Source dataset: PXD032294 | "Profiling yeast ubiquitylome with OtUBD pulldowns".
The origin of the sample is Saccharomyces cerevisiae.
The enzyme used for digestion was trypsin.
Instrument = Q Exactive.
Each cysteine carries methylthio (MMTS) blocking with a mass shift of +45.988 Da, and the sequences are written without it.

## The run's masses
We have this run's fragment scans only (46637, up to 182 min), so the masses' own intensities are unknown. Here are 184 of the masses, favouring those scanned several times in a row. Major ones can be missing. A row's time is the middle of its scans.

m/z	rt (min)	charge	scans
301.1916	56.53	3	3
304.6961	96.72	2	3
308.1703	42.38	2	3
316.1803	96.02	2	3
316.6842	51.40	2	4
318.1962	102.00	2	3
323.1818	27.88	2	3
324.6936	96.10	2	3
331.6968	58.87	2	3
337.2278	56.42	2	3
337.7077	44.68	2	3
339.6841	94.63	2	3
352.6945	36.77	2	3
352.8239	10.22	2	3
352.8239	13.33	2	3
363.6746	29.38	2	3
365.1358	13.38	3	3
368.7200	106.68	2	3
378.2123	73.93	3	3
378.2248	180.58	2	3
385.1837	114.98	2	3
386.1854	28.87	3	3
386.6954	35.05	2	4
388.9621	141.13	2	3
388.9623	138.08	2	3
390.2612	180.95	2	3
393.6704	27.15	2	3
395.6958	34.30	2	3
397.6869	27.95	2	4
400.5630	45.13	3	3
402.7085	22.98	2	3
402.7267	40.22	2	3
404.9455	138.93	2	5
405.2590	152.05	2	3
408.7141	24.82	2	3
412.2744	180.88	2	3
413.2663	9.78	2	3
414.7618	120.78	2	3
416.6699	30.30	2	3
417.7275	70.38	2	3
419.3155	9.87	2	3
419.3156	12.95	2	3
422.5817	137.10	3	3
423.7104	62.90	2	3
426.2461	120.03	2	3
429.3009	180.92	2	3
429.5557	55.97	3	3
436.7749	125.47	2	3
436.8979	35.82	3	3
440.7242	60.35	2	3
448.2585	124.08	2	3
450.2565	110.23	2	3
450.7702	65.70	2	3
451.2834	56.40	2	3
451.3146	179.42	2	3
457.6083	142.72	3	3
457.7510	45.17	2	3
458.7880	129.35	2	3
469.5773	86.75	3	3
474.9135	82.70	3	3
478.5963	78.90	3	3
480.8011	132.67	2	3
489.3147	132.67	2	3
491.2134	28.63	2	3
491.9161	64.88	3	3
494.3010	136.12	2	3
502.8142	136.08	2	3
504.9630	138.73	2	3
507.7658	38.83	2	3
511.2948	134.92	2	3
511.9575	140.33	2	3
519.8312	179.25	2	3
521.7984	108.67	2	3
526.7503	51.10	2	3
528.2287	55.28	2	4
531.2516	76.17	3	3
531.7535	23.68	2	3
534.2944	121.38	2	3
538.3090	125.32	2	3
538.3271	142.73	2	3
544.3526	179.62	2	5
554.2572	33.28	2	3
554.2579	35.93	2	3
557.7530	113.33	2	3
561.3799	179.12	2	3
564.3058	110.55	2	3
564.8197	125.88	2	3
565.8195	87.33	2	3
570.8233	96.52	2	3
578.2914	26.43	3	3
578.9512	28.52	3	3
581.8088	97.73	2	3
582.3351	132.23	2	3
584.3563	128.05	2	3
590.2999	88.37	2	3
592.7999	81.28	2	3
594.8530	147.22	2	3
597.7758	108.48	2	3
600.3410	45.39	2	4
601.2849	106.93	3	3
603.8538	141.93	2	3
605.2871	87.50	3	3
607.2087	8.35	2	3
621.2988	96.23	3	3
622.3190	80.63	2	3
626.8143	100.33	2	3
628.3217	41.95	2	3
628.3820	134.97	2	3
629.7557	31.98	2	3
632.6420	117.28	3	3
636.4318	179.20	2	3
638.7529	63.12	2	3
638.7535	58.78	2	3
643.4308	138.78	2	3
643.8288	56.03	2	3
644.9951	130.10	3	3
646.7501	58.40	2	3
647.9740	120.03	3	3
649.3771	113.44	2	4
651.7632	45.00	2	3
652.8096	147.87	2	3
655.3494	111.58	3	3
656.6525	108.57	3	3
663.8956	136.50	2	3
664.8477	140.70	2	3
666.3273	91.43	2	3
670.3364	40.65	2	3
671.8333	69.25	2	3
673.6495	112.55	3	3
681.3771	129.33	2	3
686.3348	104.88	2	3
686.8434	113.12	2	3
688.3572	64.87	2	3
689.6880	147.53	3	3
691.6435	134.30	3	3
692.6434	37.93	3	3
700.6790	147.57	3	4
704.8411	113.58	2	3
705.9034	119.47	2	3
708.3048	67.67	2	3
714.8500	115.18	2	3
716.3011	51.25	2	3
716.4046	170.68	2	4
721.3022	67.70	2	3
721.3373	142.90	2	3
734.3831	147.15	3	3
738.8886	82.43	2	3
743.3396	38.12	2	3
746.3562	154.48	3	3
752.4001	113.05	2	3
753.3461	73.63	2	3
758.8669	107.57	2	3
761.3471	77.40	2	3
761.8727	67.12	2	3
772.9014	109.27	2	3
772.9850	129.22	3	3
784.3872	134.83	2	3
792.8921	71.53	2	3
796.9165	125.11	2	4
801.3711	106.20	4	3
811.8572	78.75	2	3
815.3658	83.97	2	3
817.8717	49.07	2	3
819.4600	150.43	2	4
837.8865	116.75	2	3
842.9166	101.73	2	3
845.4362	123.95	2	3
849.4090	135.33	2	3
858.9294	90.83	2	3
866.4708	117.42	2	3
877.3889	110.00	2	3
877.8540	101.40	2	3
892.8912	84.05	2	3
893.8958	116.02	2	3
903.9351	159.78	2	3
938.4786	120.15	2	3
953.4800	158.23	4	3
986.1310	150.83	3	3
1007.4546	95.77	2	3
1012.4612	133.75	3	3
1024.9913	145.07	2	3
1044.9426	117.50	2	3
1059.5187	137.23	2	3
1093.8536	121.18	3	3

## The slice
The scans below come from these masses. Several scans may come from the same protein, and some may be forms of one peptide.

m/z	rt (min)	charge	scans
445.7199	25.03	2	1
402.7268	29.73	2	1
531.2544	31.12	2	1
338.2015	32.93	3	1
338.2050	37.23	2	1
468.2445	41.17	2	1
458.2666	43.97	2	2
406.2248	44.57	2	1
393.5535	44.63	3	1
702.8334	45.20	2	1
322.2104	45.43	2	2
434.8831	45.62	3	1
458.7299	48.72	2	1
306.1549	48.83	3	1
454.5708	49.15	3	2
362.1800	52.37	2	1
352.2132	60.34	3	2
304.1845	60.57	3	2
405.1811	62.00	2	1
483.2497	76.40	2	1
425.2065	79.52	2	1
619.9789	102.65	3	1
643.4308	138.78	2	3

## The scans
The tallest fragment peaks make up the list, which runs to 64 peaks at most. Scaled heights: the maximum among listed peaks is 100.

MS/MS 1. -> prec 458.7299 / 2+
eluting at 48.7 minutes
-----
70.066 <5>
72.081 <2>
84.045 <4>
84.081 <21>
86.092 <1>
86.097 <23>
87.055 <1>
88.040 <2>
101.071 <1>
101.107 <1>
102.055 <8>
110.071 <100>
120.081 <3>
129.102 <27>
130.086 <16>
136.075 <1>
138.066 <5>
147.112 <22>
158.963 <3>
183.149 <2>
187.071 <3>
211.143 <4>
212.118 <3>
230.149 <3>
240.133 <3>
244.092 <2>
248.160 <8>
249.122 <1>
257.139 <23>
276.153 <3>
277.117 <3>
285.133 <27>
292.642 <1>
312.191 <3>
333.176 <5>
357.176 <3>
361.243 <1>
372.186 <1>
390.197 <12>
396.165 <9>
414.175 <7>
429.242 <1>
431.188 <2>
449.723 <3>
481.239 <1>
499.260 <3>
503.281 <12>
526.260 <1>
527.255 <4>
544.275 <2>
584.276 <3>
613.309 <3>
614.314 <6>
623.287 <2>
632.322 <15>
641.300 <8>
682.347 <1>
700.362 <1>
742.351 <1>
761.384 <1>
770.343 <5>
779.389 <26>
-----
Interpretation: HFELGGEK
Estimated probability: 99%
Protein: Large ribosomal subunit protein eL42A (RPL42A, P0CX27)
Peaks accounted for: 84.045 immonium E-H2O | 84.081 immonium K-NH3 | 86.097 immonium L/I | 101.107 immonium K | 102.055 immonium E | 110.071 immonium H | 120.081 immonium F | 129.102 y(1)-H2O | 130.086 y(1)-NH3 | 147.112 y(1) | 187.071 int(GE) | 244.092 int(GGE) | 249.122 int(FE-CO) | 257.139 a(2) | 276.153 y(2) | 277.117 int(FE) | 285.133 b(2) | 292.642 b(5)^2 | 333.176 y(3) | 357.176 int(ELGG) | 372.186 y(4)-H2O | 390.197 y(4) | 396.165 b(3)-H2O | 414.175 b(3) | 449.723 precursor-H2O^2 | 499.260 a(4) | 503.281 y(5) | 527.255 b(4) | 584.276 b(5) | 613.309 a(6) | 614.314 y(6)-H2O | 623.287 b(6)-H2O | 632.322 y(6) | 641.300 b(6) | 742.351 a(7) | 761.384 y(7)-H2O | 770.343 b(7) | 779.389 y(7)

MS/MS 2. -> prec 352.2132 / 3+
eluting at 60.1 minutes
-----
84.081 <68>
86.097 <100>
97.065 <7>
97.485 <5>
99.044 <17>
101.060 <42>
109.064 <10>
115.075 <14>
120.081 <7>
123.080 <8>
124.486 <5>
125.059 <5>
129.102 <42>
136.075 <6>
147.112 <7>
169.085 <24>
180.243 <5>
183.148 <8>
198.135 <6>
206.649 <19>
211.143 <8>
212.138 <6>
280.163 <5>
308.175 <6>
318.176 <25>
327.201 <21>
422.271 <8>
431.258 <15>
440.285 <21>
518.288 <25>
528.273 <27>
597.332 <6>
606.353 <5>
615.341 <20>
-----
Interpretation: KTPIPSLGNK
Estimated probability: 99%
Protein: Zuotin (ZUO1, P32527)
Peaks accounted for: 84.081 immonium K-NH3 | 86.097 immonium L/I | 129.102 y(1)-H2O | 147.112 y(1) | 183.148 int(PI-CO) | 211.143 int(PI) | 212.138 b(2)-H2O | 308.175 y(6)^2 | 318.176 y(3) | 327.201 b(3) | 422.271 b(4)-H2O | 431.258 y(4) | 440.285 b(4) | 518.288 y(5) | 597.332 y(6)-H2O | 606.353 b(6)-H2O | 615.341 y(6)

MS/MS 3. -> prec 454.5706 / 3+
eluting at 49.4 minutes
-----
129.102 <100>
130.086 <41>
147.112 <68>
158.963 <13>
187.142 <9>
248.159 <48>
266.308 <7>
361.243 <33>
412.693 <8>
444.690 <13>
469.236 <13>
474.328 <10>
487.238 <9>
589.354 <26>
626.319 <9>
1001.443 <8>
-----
Interpretation: [Gln->pyro-Glu]-QKKEEM[Oxidation]DLITK
Estimated probability: 99%
Protein: Obg-like ATPase 1 (OLA1, P38219)
Peaks accounted for: 129.102 y(1)-H2O | 130.086 y(1)-NH3 | 147.112 y(1) | 248.159 y(2) | 361.243 y(3) | 444.690 b(7)^2 | 474.328 y(4) | 589.354 y(5)

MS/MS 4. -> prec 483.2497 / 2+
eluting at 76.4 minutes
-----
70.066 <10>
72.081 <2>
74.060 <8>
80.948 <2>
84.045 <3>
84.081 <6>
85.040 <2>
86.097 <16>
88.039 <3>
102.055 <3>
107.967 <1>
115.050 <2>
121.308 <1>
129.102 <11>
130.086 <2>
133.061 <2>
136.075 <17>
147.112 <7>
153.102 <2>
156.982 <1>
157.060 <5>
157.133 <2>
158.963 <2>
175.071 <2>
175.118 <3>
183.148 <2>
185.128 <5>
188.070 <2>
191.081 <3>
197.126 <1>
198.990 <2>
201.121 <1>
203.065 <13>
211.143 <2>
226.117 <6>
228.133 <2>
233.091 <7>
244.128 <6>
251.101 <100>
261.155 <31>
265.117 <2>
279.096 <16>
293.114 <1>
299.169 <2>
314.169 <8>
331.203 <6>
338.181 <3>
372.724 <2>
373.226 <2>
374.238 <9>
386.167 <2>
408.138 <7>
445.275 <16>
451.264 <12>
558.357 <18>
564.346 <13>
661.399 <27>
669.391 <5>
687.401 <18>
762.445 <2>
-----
Interpretation: DYELAINK
Estimated probability: 99%
Protein: Small glutamine-rich tetratricopeptide repeat-containing protein 2 (SGT2, Q12118)
Peaks accounted for: 84.045 immonium E-H2O | 84.081 immonium K-NH3 | 86.097 immonium L/I | 88.039 a(1) | 102.055 immonium E | 129.102 y(1)-H2O | 130.086 y(1)-NH3 | 136.075 immonium Y | 147.112 y(1) | 157.133 int(LA-CO) | 185.128 int(LA) | 228.133 int(IN) | 244.128 y(2)-NH3 | 251.101 a(2) | 261.155 y(2) | 265.117 int(YE-CO) | 279.096 b(2) | 293.114 int(YE) | 299.169 int(AIN) | 314.169 int(ELA) | 374.238 y(3) | 408.138 b(3) | 445.275 y(4) | 558.357 y(5) | 669.391 y(6)-H2O | 687.401 y(6)

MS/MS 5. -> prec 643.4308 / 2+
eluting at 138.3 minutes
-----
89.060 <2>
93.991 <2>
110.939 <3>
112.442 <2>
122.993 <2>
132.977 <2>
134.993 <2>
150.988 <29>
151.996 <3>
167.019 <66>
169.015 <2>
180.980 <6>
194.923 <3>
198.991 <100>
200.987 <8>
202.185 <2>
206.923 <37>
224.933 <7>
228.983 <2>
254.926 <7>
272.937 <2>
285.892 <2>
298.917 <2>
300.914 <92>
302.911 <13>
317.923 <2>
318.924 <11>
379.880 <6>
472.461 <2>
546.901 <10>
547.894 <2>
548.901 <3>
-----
Interpretation: unknown

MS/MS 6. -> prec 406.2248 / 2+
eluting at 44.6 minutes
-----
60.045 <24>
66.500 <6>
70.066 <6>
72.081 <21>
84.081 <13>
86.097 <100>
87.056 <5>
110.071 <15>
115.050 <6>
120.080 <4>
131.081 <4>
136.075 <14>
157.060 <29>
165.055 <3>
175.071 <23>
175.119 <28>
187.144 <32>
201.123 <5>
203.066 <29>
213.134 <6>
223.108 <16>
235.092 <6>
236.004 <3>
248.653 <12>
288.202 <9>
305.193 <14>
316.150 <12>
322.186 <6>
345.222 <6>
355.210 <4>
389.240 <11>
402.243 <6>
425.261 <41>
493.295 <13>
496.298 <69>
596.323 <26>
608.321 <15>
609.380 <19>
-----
Interpretation: SDLAHLR
Estimated probability: 99%
Protein: GTP-binding protein YPT31/YPT8 (YPT31, P38555) (or a close relative)
Peaks accounted for: 60.045 a(1) | 86.097 immonium L/I | 110.071 immonium H | 175.071 a(2) | 175.119 y(1) | 203.066 b(2) | 248.653 y(4)^2 | 288.202 y(2) | 305.193 y(5)^2 | 316.150 b(3) | 322.186 int(LAH) | 425.261 y(3) | 496.298 y(4) | 609.380 y(5)

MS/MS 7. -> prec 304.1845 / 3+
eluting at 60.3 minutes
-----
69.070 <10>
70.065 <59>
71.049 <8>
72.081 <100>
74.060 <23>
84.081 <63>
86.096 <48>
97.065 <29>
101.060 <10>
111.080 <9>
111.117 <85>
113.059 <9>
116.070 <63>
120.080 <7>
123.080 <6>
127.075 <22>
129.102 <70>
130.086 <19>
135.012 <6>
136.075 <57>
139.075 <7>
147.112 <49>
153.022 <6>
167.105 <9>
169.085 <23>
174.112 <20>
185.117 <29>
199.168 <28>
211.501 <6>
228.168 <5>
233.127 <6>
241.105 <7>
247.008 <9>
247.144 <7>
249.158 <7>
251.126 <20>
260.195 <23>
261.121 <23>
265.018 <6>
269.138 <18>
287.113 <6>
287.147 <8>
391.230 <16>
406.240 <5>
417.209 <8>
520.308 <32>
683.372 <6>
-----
Interpretation: VKYPYIK
Estimated probability: 98%
Protein: Co-chaperone protein SBA1 (SBA1, P28707)
Peaks accounted for: 70.065 immonium P | 72.081 immonium V | 74.060 y(1)^2 | 84.081 immonium K-NH3 | 86.096 immonium L/I | 129.102 y(1)-H2O | 130.086 y(1)-NH3 | 136.075 immonium Y | 147.112 y(1) | 228.168 b(2) | 233.127 int(YP-CO) | 260.195 y(2) | 261.121 int(YP) | 391.230 b(3) | 406.240 y(6)^2 | 520.308 y(4) | 683.372 y(5)

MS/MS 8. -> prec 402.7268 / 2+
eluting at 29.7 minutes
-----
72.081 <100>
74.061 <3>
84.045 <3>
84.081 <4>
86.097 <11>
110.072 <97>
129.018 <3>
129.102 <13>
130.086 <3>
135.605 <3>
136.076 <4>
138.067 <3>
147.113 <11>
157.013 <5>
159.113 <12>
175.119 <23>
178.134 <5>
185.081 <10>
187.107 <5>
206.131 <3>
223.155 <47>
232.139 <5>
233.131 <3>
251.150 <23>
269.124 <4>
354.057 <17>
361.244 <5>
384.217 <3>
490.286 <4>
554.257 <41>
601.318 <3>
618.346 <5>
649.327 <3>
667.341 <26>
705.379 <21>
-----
Interpretation: VSQETIK
Estimated probability: 90%
Protein: Glutaredoxin-1 (GRX1, P25373)
Peaks accounted for: 72.081 immonium V | 74.061 immonium T | 84.045 immonium E-H2O | 84.081 immonium K-NH3 | 86.097 immonium L/I | 129.102 y(1)-H2O | 130.086 y(1)-NH3 | 147.113 y(1) | 159.113 a(2) | 187.107 b(2) | 361.244 y(3) | 490.286 y(4) | 601.318 y(5)-NH3 | 618.346 y(5) | 705.379 y(6)

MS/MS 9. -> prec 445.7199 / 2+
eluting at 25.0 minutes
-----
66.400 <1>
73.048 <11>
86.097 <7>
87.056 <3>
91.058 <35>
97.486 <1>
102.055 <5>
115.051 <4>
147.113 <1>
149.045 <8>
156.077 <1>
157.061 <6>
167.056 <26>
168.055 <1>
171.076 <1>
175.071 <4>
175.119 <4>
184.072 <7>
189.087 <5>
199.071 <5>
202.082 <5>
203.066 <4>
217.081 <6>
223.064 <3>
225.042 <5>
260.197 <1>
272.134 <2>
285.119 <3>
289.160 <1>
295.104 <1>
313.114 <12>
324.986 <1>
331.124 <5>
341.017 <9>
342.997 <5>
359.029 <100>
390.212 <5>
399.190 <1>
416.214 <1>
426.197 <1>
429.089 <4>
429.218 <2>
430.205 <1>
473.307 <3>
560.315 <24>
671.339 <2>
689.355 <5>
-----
Interpretation: GGSEIGTNR
Estimated probability: 99%
Protein: ATP-dependent 6-phosphofructokinase subunit alpha (PFK1, P16861) (or a close relative)
Peaks accounted for: 86.097 immonium L/I | 87.056 a(2) | 102.055 immonium E | 115.051 b(2) | 175.119 y(1) | 184.072 b(3)-H2O | 202.082 b(3) | 272.134 y(2)-NH3 | 289.160 y(2) | 313.114 b(4)-H2O | 331.124 b(4) | 390.212 y(3) | 426.197 b(5)-H2O | 429.218 y(4)-H2O | 430.205 y(4)-NH3 | 560.315 y(5) | 671.339 y(6)-H2O | 689.355 y(6)

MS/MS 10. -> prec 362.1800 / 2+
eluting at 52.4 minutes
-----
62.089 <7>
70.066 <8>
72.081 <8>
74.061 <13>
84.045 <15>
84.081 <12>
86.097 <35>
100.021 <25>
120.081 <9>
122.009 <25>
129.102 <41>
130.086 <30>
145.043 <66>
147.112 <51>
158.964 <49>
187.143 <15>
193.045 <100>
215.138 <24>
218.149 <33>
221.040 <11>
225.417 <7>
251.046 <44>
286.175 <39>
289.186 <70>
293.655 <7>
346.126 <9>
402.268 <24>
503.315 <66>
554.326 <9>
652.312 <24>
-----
Interpretation: ACTLAAK
Estimated probability: 99%
Protein: Dihydrolipoyllysine-residue succinyltransferase component of 2-oxoglutarate dehydrogenase complex, mitochondrial (KGD2, P19262)
Peaks accounted for: 74.061 immonium T | 84.081 immonium K-NH3 | 86.097 immonium L/I | 129.102 y(1)-H2O | 130.086 y(1)-NH3 | 147.112 y(1) | 187.143 int(TL-CO) | 193.045 a(2) | 215.138 int(TL) | 218.149 y(2) | 221.040 b(2) | 286.175 int(TLA) | 289.186 y(3) | 402.268 y(4) | 503.315 y(5) | 652.312 y(6)

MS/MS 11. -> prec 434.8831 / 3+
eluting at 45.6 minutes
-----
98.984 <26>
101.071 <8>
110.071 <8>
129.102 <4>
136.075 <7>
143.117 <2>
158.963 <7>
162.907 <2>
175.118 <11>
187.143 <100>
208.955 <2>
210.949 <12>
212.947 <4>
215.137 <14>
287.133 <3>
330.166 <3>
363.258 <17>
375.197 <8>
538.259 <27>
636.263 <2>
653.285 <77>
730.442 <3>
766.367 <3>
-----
Interpretation: not identified

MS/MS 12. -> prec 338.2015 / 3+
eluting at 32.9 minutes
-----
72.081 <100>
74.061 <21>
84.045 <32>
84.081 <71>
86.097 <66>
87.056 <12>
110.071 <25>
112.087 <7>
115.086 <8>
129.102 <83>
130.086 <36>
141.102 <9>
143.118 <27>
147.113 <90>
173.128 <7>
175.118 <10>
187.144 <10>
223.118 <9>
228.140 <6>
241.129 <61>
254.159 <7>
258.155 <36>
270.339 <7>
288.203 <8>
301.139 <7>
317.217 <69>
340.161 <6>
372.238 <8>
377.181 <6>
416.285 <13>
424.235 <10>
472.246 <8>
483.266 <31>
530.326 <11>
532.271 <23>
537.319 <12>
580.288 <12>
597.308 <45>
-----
Interpretation: TRPQNVGIK
Estimated probability: 99%
Protein: Hydroxymethylglutaryl-CoA synthase (ERG13, P54839)
Peaks accounted for: 72.081 immonium V | 74.061 y(1)^2 | 84.045 immonium Q-NH3 | 84.081 immonium K-NH3 | 86.097 immonium L/I | 87.056 immonium N | 112.087 immonium R-NH3 | 129.102 y(1)-H2O | 130.086 y(1)-NH3 | 147.113 y(1) | 241.129 b(2)-NH3 | 254.159 int(RP) | 258.155 b(2) | 317.217 y(3) | 340.161 int(PQN) | 416.285 y(4) | 483.266 b(4) | 530.326 y(5) | 597.308 b(5)

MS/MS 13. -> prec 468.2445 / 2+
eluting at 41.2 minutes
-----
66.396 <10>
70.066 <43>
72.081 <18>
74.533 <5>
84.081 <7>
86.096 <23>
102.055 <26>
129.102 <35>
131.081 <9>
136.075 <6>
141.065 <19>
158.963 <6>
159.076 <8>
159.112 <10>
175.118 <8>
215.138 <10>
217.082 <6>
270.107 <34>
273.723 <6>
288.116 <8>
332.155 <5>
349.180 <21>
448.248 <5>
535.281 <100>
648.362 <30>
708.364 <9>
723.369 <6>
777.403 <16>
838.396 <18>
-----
Interpretation: ASEISVSSR
Estimated probability: 99%
Protein: Signal recognition particle subunit SRP14 (SRP14, P38985)
Peaks accounted for: 72.081 immonium V | 86.096 immonium L/I | 102.055 immonium E | 131.081 a(2) | 141.065 b(2)-H2O | 159.076 b(2) | 175.118 y(1) | 217.082 int(SE) | 270.107 b(3)-H2O | 288.116 b(3) | 332.155 y(3)-NH3 | 349.180 y(3) | 448.248 y(4) | 535.281 y(5) | 648.362 y(6) | 777.403 y(7)

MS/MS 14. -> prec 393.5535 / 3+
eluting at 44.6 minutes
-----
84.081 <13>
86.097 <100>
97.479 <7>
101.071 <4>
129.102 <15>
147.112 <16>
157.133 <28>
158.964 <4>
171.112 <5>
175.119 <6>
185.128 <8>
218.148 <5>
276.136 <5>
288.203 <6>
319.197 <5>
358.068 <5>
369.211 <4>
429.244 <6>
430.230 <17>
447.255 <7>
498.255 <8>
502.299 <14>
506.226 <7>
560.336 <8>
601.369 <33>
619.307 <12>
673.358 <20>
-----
Interpretation: M[Oxidation]KETLIQTAK
Estimated probability: 99%
Protein: Prefoldin subunit 2 (GIM4, P40005)
Peaks accounted for: 84.081 immonium K-NH3 | 86.097 immonium L/I | 101.071 immonium Q | 129.102 y(1)-H2O | 147.112 y(1) | 218.148 y(2) | 276.136 b(2) | 319.197 y(3) | 429.244 y(4)-H2O | 430.230 y(4)-NH3 | 447.255 y(4) | 506.226 b(4) | 560.336 y(5) | 619.307 b(5)

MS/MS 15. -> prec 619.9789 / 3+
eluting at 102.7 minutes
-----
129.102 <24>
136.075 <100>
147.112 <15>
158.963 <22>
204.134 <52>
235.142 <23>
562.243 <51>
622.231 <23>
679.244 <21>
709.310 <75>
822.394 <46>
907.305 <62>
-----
Interpretation: TDKIYNTSIIFNEDGK
Estimated probability: 90%
Protein: Omega-amidase NIT3 (NIT3, P49954)
Peaks accounted for: 129.102 y(1)-H2O | 136.075 immonium Y | 147.112 y(1) | 204.134 y(2) | 562.243 y(5) | 709.310 y(6) | 822.394 y(7)

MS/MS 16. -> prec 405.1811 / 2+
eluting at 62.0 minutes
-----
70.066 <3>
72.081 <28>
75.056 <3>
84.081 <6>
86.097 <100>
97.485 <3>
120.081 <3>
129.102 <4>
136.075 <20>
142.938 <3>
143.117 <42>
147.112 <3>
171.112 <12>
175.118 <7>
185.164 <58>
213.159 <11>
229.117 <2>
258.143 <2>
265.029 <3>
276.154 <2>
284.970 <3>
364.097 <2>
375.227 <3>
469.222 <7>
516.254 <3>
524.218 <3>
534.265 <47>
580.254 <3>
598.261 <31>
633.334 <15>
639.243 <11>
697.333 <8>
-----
Interpretation: GIDCVEK
Estimated probability: 99%
Protein: Mitochondrial intermembrane space import and assembly protein 40 (MIA40, P36046)
Peaks accounted for: 72.081 immonium V | 84.081 immonium K-NH3 | 86.097 immonium L/I | 129.102 y(1)-H2O | 143.117 a(2) | 147.112 y(1) | 171.112 b(2) | 229.117 int(ID) | 258.143 a(3) | 265.029 int(DC) | 276.154 y(2) | 364.097 int(DCV) | 524.218 y(4) | 639.243 y(5)

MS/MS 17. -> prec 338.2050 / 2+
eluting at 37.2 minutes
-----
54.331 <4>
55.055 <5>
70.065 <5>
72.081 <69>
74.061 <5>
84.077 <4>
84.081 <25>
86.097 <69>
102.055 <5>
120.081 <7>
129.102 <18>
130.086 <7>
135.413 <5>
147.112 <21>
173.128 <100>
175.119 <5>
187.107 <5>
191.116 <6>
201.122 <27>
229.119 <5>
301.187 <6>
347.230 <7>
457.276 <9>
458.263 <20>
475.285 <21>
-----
Interpretation: unassigned

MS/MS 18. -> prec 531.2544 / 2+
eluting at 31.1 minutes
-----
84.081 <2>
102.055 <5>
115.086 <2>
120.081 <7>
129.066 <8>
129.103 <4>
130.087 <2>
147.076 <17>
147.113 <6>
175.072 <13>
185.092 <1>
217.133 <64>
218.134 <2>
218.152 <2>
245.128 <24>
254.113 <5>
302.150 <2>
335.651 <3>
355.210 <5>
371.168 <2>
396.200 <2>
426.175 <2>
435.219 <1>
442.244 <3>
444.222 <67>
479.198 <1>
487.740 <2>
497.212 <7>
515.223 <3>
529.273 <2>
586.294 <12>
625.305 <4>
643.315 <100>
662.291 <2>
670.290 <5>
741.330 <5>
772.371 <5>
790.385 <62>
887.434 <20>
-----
Interpretation: SSPFGGSSHAK
Estimated probability: 99%
Protein: Small ribosomal subunit protein uS12A (RPS23A, P0CX29)
Peaks accounted for: 84.081 immonium K-NH3 | 120.081 immonium F | 129.103 y(1)-H2O | 130.087 y(1)-NH3 | 147.076 a(2) | 147.113 y(1) | 175.072 b(2) | 185.092 int(SP) | 217.133 int(PF-CO) | 218.152 y(2) | 245.128 int(PF) | 254.113 b(3)-H2O | 302.150 int(PFG) | 355.210 y(3) | 435.219 y(9)-H2O^2 | 442.244 y(4) | 444.222 y(9)^2 | 487.740 y(10)^2 | 515.223 b(6)-H2O | 529.273 y(5) | 586.294 y(6) | 625.305 y(7)-H2O | 643.315 y(7) | 772.371 y(8)-H2O | 790.385 y(8) | 887.434 y(9)

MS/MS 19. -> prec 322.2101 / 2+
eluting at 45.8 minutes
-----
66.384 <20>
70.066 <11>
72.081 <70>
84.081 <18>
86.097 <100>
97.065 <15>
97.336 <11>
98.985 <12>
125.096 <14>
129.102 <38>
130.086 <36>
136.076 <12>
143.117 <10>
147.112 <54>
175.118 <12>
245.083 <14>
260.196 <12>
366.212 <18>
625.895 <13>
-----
Interpretation: unidentified

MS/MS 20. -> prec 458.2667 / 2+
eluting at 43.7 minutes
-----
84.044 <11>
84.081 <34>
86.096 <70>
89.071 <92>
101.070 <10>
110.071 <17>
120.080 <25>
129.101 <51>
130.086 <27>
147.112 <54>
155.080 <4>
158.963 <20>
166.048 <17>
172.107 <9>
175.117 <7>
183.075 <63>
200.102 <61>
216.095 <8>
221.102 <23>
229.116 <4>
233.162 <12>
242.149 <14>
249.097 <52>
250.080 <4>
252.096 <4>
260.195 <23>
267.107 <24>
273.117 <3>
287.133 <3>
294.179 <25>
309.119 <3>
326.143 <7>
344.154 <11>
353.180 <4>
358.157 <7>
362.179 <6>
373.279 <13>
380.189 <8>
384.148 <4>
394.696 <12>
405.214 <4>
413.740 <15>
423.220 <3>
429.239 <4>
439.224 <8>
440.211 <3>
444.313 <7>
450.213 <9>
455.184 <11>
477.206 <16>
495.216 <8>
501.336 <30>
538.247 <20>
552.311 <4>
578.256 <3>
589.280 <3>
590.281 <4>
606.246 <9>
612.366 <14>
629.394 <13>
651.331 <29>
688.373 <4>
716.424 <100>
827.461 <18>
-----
Interpretation: AQSQGALLK
Estimated probability: 99%
Protein: ATP-dependent 6-phosphofructokinase subunit alpha (PFK1, P16861)
Peaks accounted for: 84.044 immonium Q-NH3 | 84.081 immonium K-NH3 | 86.096 immonium L/I | 101.070 immonium Q | 129.101 y(1)-H2O | 130.086 y(1)-NH3 | 147.112 y(1) | 172.107 a(2) | 183.075 b(2)-NH3 | 200.102 b(2) | 216.095 int(QS) | 242.149 int(GAL) | 260.195 y(2) | 273.117 int(SQG) | 287.133 b(3) | 326.143 int(QSQ-H2O) | 344.154 int(QSQ) | 373.279 y(3) | 413.740 y(8)-H2O^2 | 444.313 y(4) | 455.184 b(5)-NH3 | 501.336 y(5) | 612.366 y(6)-NH3 | 629.394 y(6) | 716.424 y(7) | 827.461 y(8)-NH3

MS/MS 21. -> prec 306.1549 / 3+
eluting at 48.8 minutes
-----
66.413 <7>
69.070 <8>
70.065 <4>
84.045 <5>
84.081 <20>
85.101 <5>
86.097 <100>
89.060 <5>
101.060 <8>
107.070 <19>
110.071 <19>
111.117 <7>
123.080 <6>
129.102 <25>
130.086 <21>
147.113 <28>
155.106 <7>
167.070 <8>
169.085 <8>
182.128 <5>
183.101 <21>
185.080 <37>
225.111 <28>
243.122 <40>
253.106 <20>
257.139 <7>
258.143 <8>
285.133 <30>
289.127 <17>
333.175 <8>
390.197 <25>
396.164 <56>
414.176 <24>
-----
The same neutral mass as scan 1, in a different charge state and at about the same time. Shared peaks include scan 1's b(2), b(3), y(1), y(3) and y(4).
Interpretation: HFELGGEK
Estimated probability: 99%
Protein: Large ribosomal subunit protein eL42A (RPL42A, P0CX27)
Peaks accounted for: 84.045 immonium E-H2O | 84.081 immonium K-NH3 | 86.097 immonium L/I | 110.071 immonium H | 129.102 y(1)-H2O | 130.086 y(1)-NH3 | 147.113 y(1) | 257.139 a(2) | 258.143 y(2)-H2O | 285.133 b(2) | 333.175 y(3) | 390.197 y(4) | 396.164 b(3)-H2O | 414.176 b(3)

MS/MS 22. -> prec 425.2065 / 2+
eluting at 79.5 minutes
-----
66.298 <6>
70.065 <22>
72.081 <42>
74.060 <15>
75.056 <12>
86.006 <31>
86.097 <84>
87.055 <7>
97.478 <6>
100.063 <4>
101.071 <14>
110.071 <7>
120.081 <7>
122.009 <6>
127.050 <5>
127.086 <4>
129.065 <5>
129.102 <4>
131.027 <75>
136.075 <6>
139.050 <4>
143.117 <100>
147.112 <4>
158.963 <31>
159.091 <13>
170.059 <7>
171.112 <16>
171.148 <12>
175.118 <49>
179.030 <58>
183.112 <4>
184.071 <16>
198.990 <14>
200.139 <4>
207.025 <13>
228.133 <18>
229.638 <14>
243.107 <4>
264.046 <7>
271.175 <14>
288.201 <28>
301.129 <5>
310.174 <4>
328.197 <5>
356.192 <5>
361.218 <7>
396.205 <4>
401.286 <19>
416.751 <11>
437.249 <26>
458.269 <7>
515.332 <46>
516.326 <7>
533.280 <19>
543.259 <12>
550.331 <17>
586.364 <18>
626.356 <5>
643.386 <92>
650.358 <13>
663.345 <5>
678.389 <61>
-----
Interpretation: GCGANILR
Estimated probability: 99%
Protein: ADP,ATP carrier protein 2 (PET9, P18239) (or a close relative)
Peaks accounted for: 86.097 immonium L/I | 87.055 immonium N | 175.118 y(1) | 179.030 a(2) | 207.025 b(2) | 243.107 int(GAN) | 264.046 b(3) | 271.175 y(2)-NH3 | 288.201 y(2) | 356.192 int(GANI) | 401.286 y(3) | 515.332 y(4) | 586.364 y(5) | 626.356 y(6)-NH3 | 643.386 y(6)

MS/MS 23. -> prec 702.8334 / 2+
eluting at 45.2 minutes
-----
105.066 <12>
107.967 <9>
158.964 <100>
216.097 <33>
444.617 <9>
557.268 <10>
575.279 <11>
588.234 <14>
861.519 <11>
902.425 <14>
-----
Interpretation: TNLNNPSGTSGWR at M+1
Estimated probability: 35%
Next best: something else, probability 65%
Protein: Serine/threonine-protein kinase/endoribonuclease IRE1 (IRE1, P32361), if the peptide is right
Peaks accounted for: 216.097 b(2) | 557.268 b(5)

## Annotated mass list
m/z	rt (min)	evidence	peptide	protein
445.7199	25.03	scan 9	GGSEIGTNR	PFK1 (or a close relative)
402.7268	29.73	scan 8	VSQETIK	GRX1
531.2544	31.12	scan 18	SSPFGGSSHAK	RPS23A
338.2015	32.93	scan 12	TRPQNVGIK	ERG13
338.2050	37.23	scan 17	unknown	-
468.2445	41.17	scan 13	ASEISVSSR	SRP14
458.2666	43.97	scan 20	AQSQGALLK	PFK1
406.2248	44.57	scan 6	SDLAHLR	YPT31 (or a close relative)
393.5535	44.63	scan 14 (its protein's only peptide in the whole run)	M[Oxidation]KETLIQTAK	GIM4 (rests on one peptide)
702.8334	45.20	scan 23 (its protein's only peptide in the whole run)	TNLNNPSGTSGWR at M+1 (only a guess)	IRE1, if the peptide is right (rests on one peptide)
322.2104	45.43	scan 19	unknown	-
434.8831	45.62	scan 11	unknown	-
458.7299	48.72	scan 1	HFELGGEK	RPL42A
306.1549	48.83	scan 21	HFELGGEK	RPL42A
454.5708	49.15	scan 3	[Gln->pyro-Glu]-QKKEEM[Oxidation]DLITK	OLA1
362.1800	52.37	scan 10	ACTLAAK	KGD2
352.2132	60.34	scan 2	KTPIPSLGNK	ZUO1
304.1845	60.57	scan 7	VKYPYIK	SBA1
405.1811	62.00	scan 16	GIDCVEK	MIA40
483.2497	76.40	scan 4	DYELAINK	SGT2
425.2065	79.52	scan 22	GCGANILR	PET9 (or a close relative)
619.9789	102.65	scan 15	TDKIYNTSIIFNEDGK	NIT3
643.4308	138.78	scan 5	unknown	-

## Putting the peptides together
- Scans 9 and 20: 2 peptides of ATP-dependent 6-phosphofructokinase subunit alpha (PFK1, P16861). These scans cover residues 90-98 and 657-665 of its 987 residues. 1 of the peptides could also come from a close relative.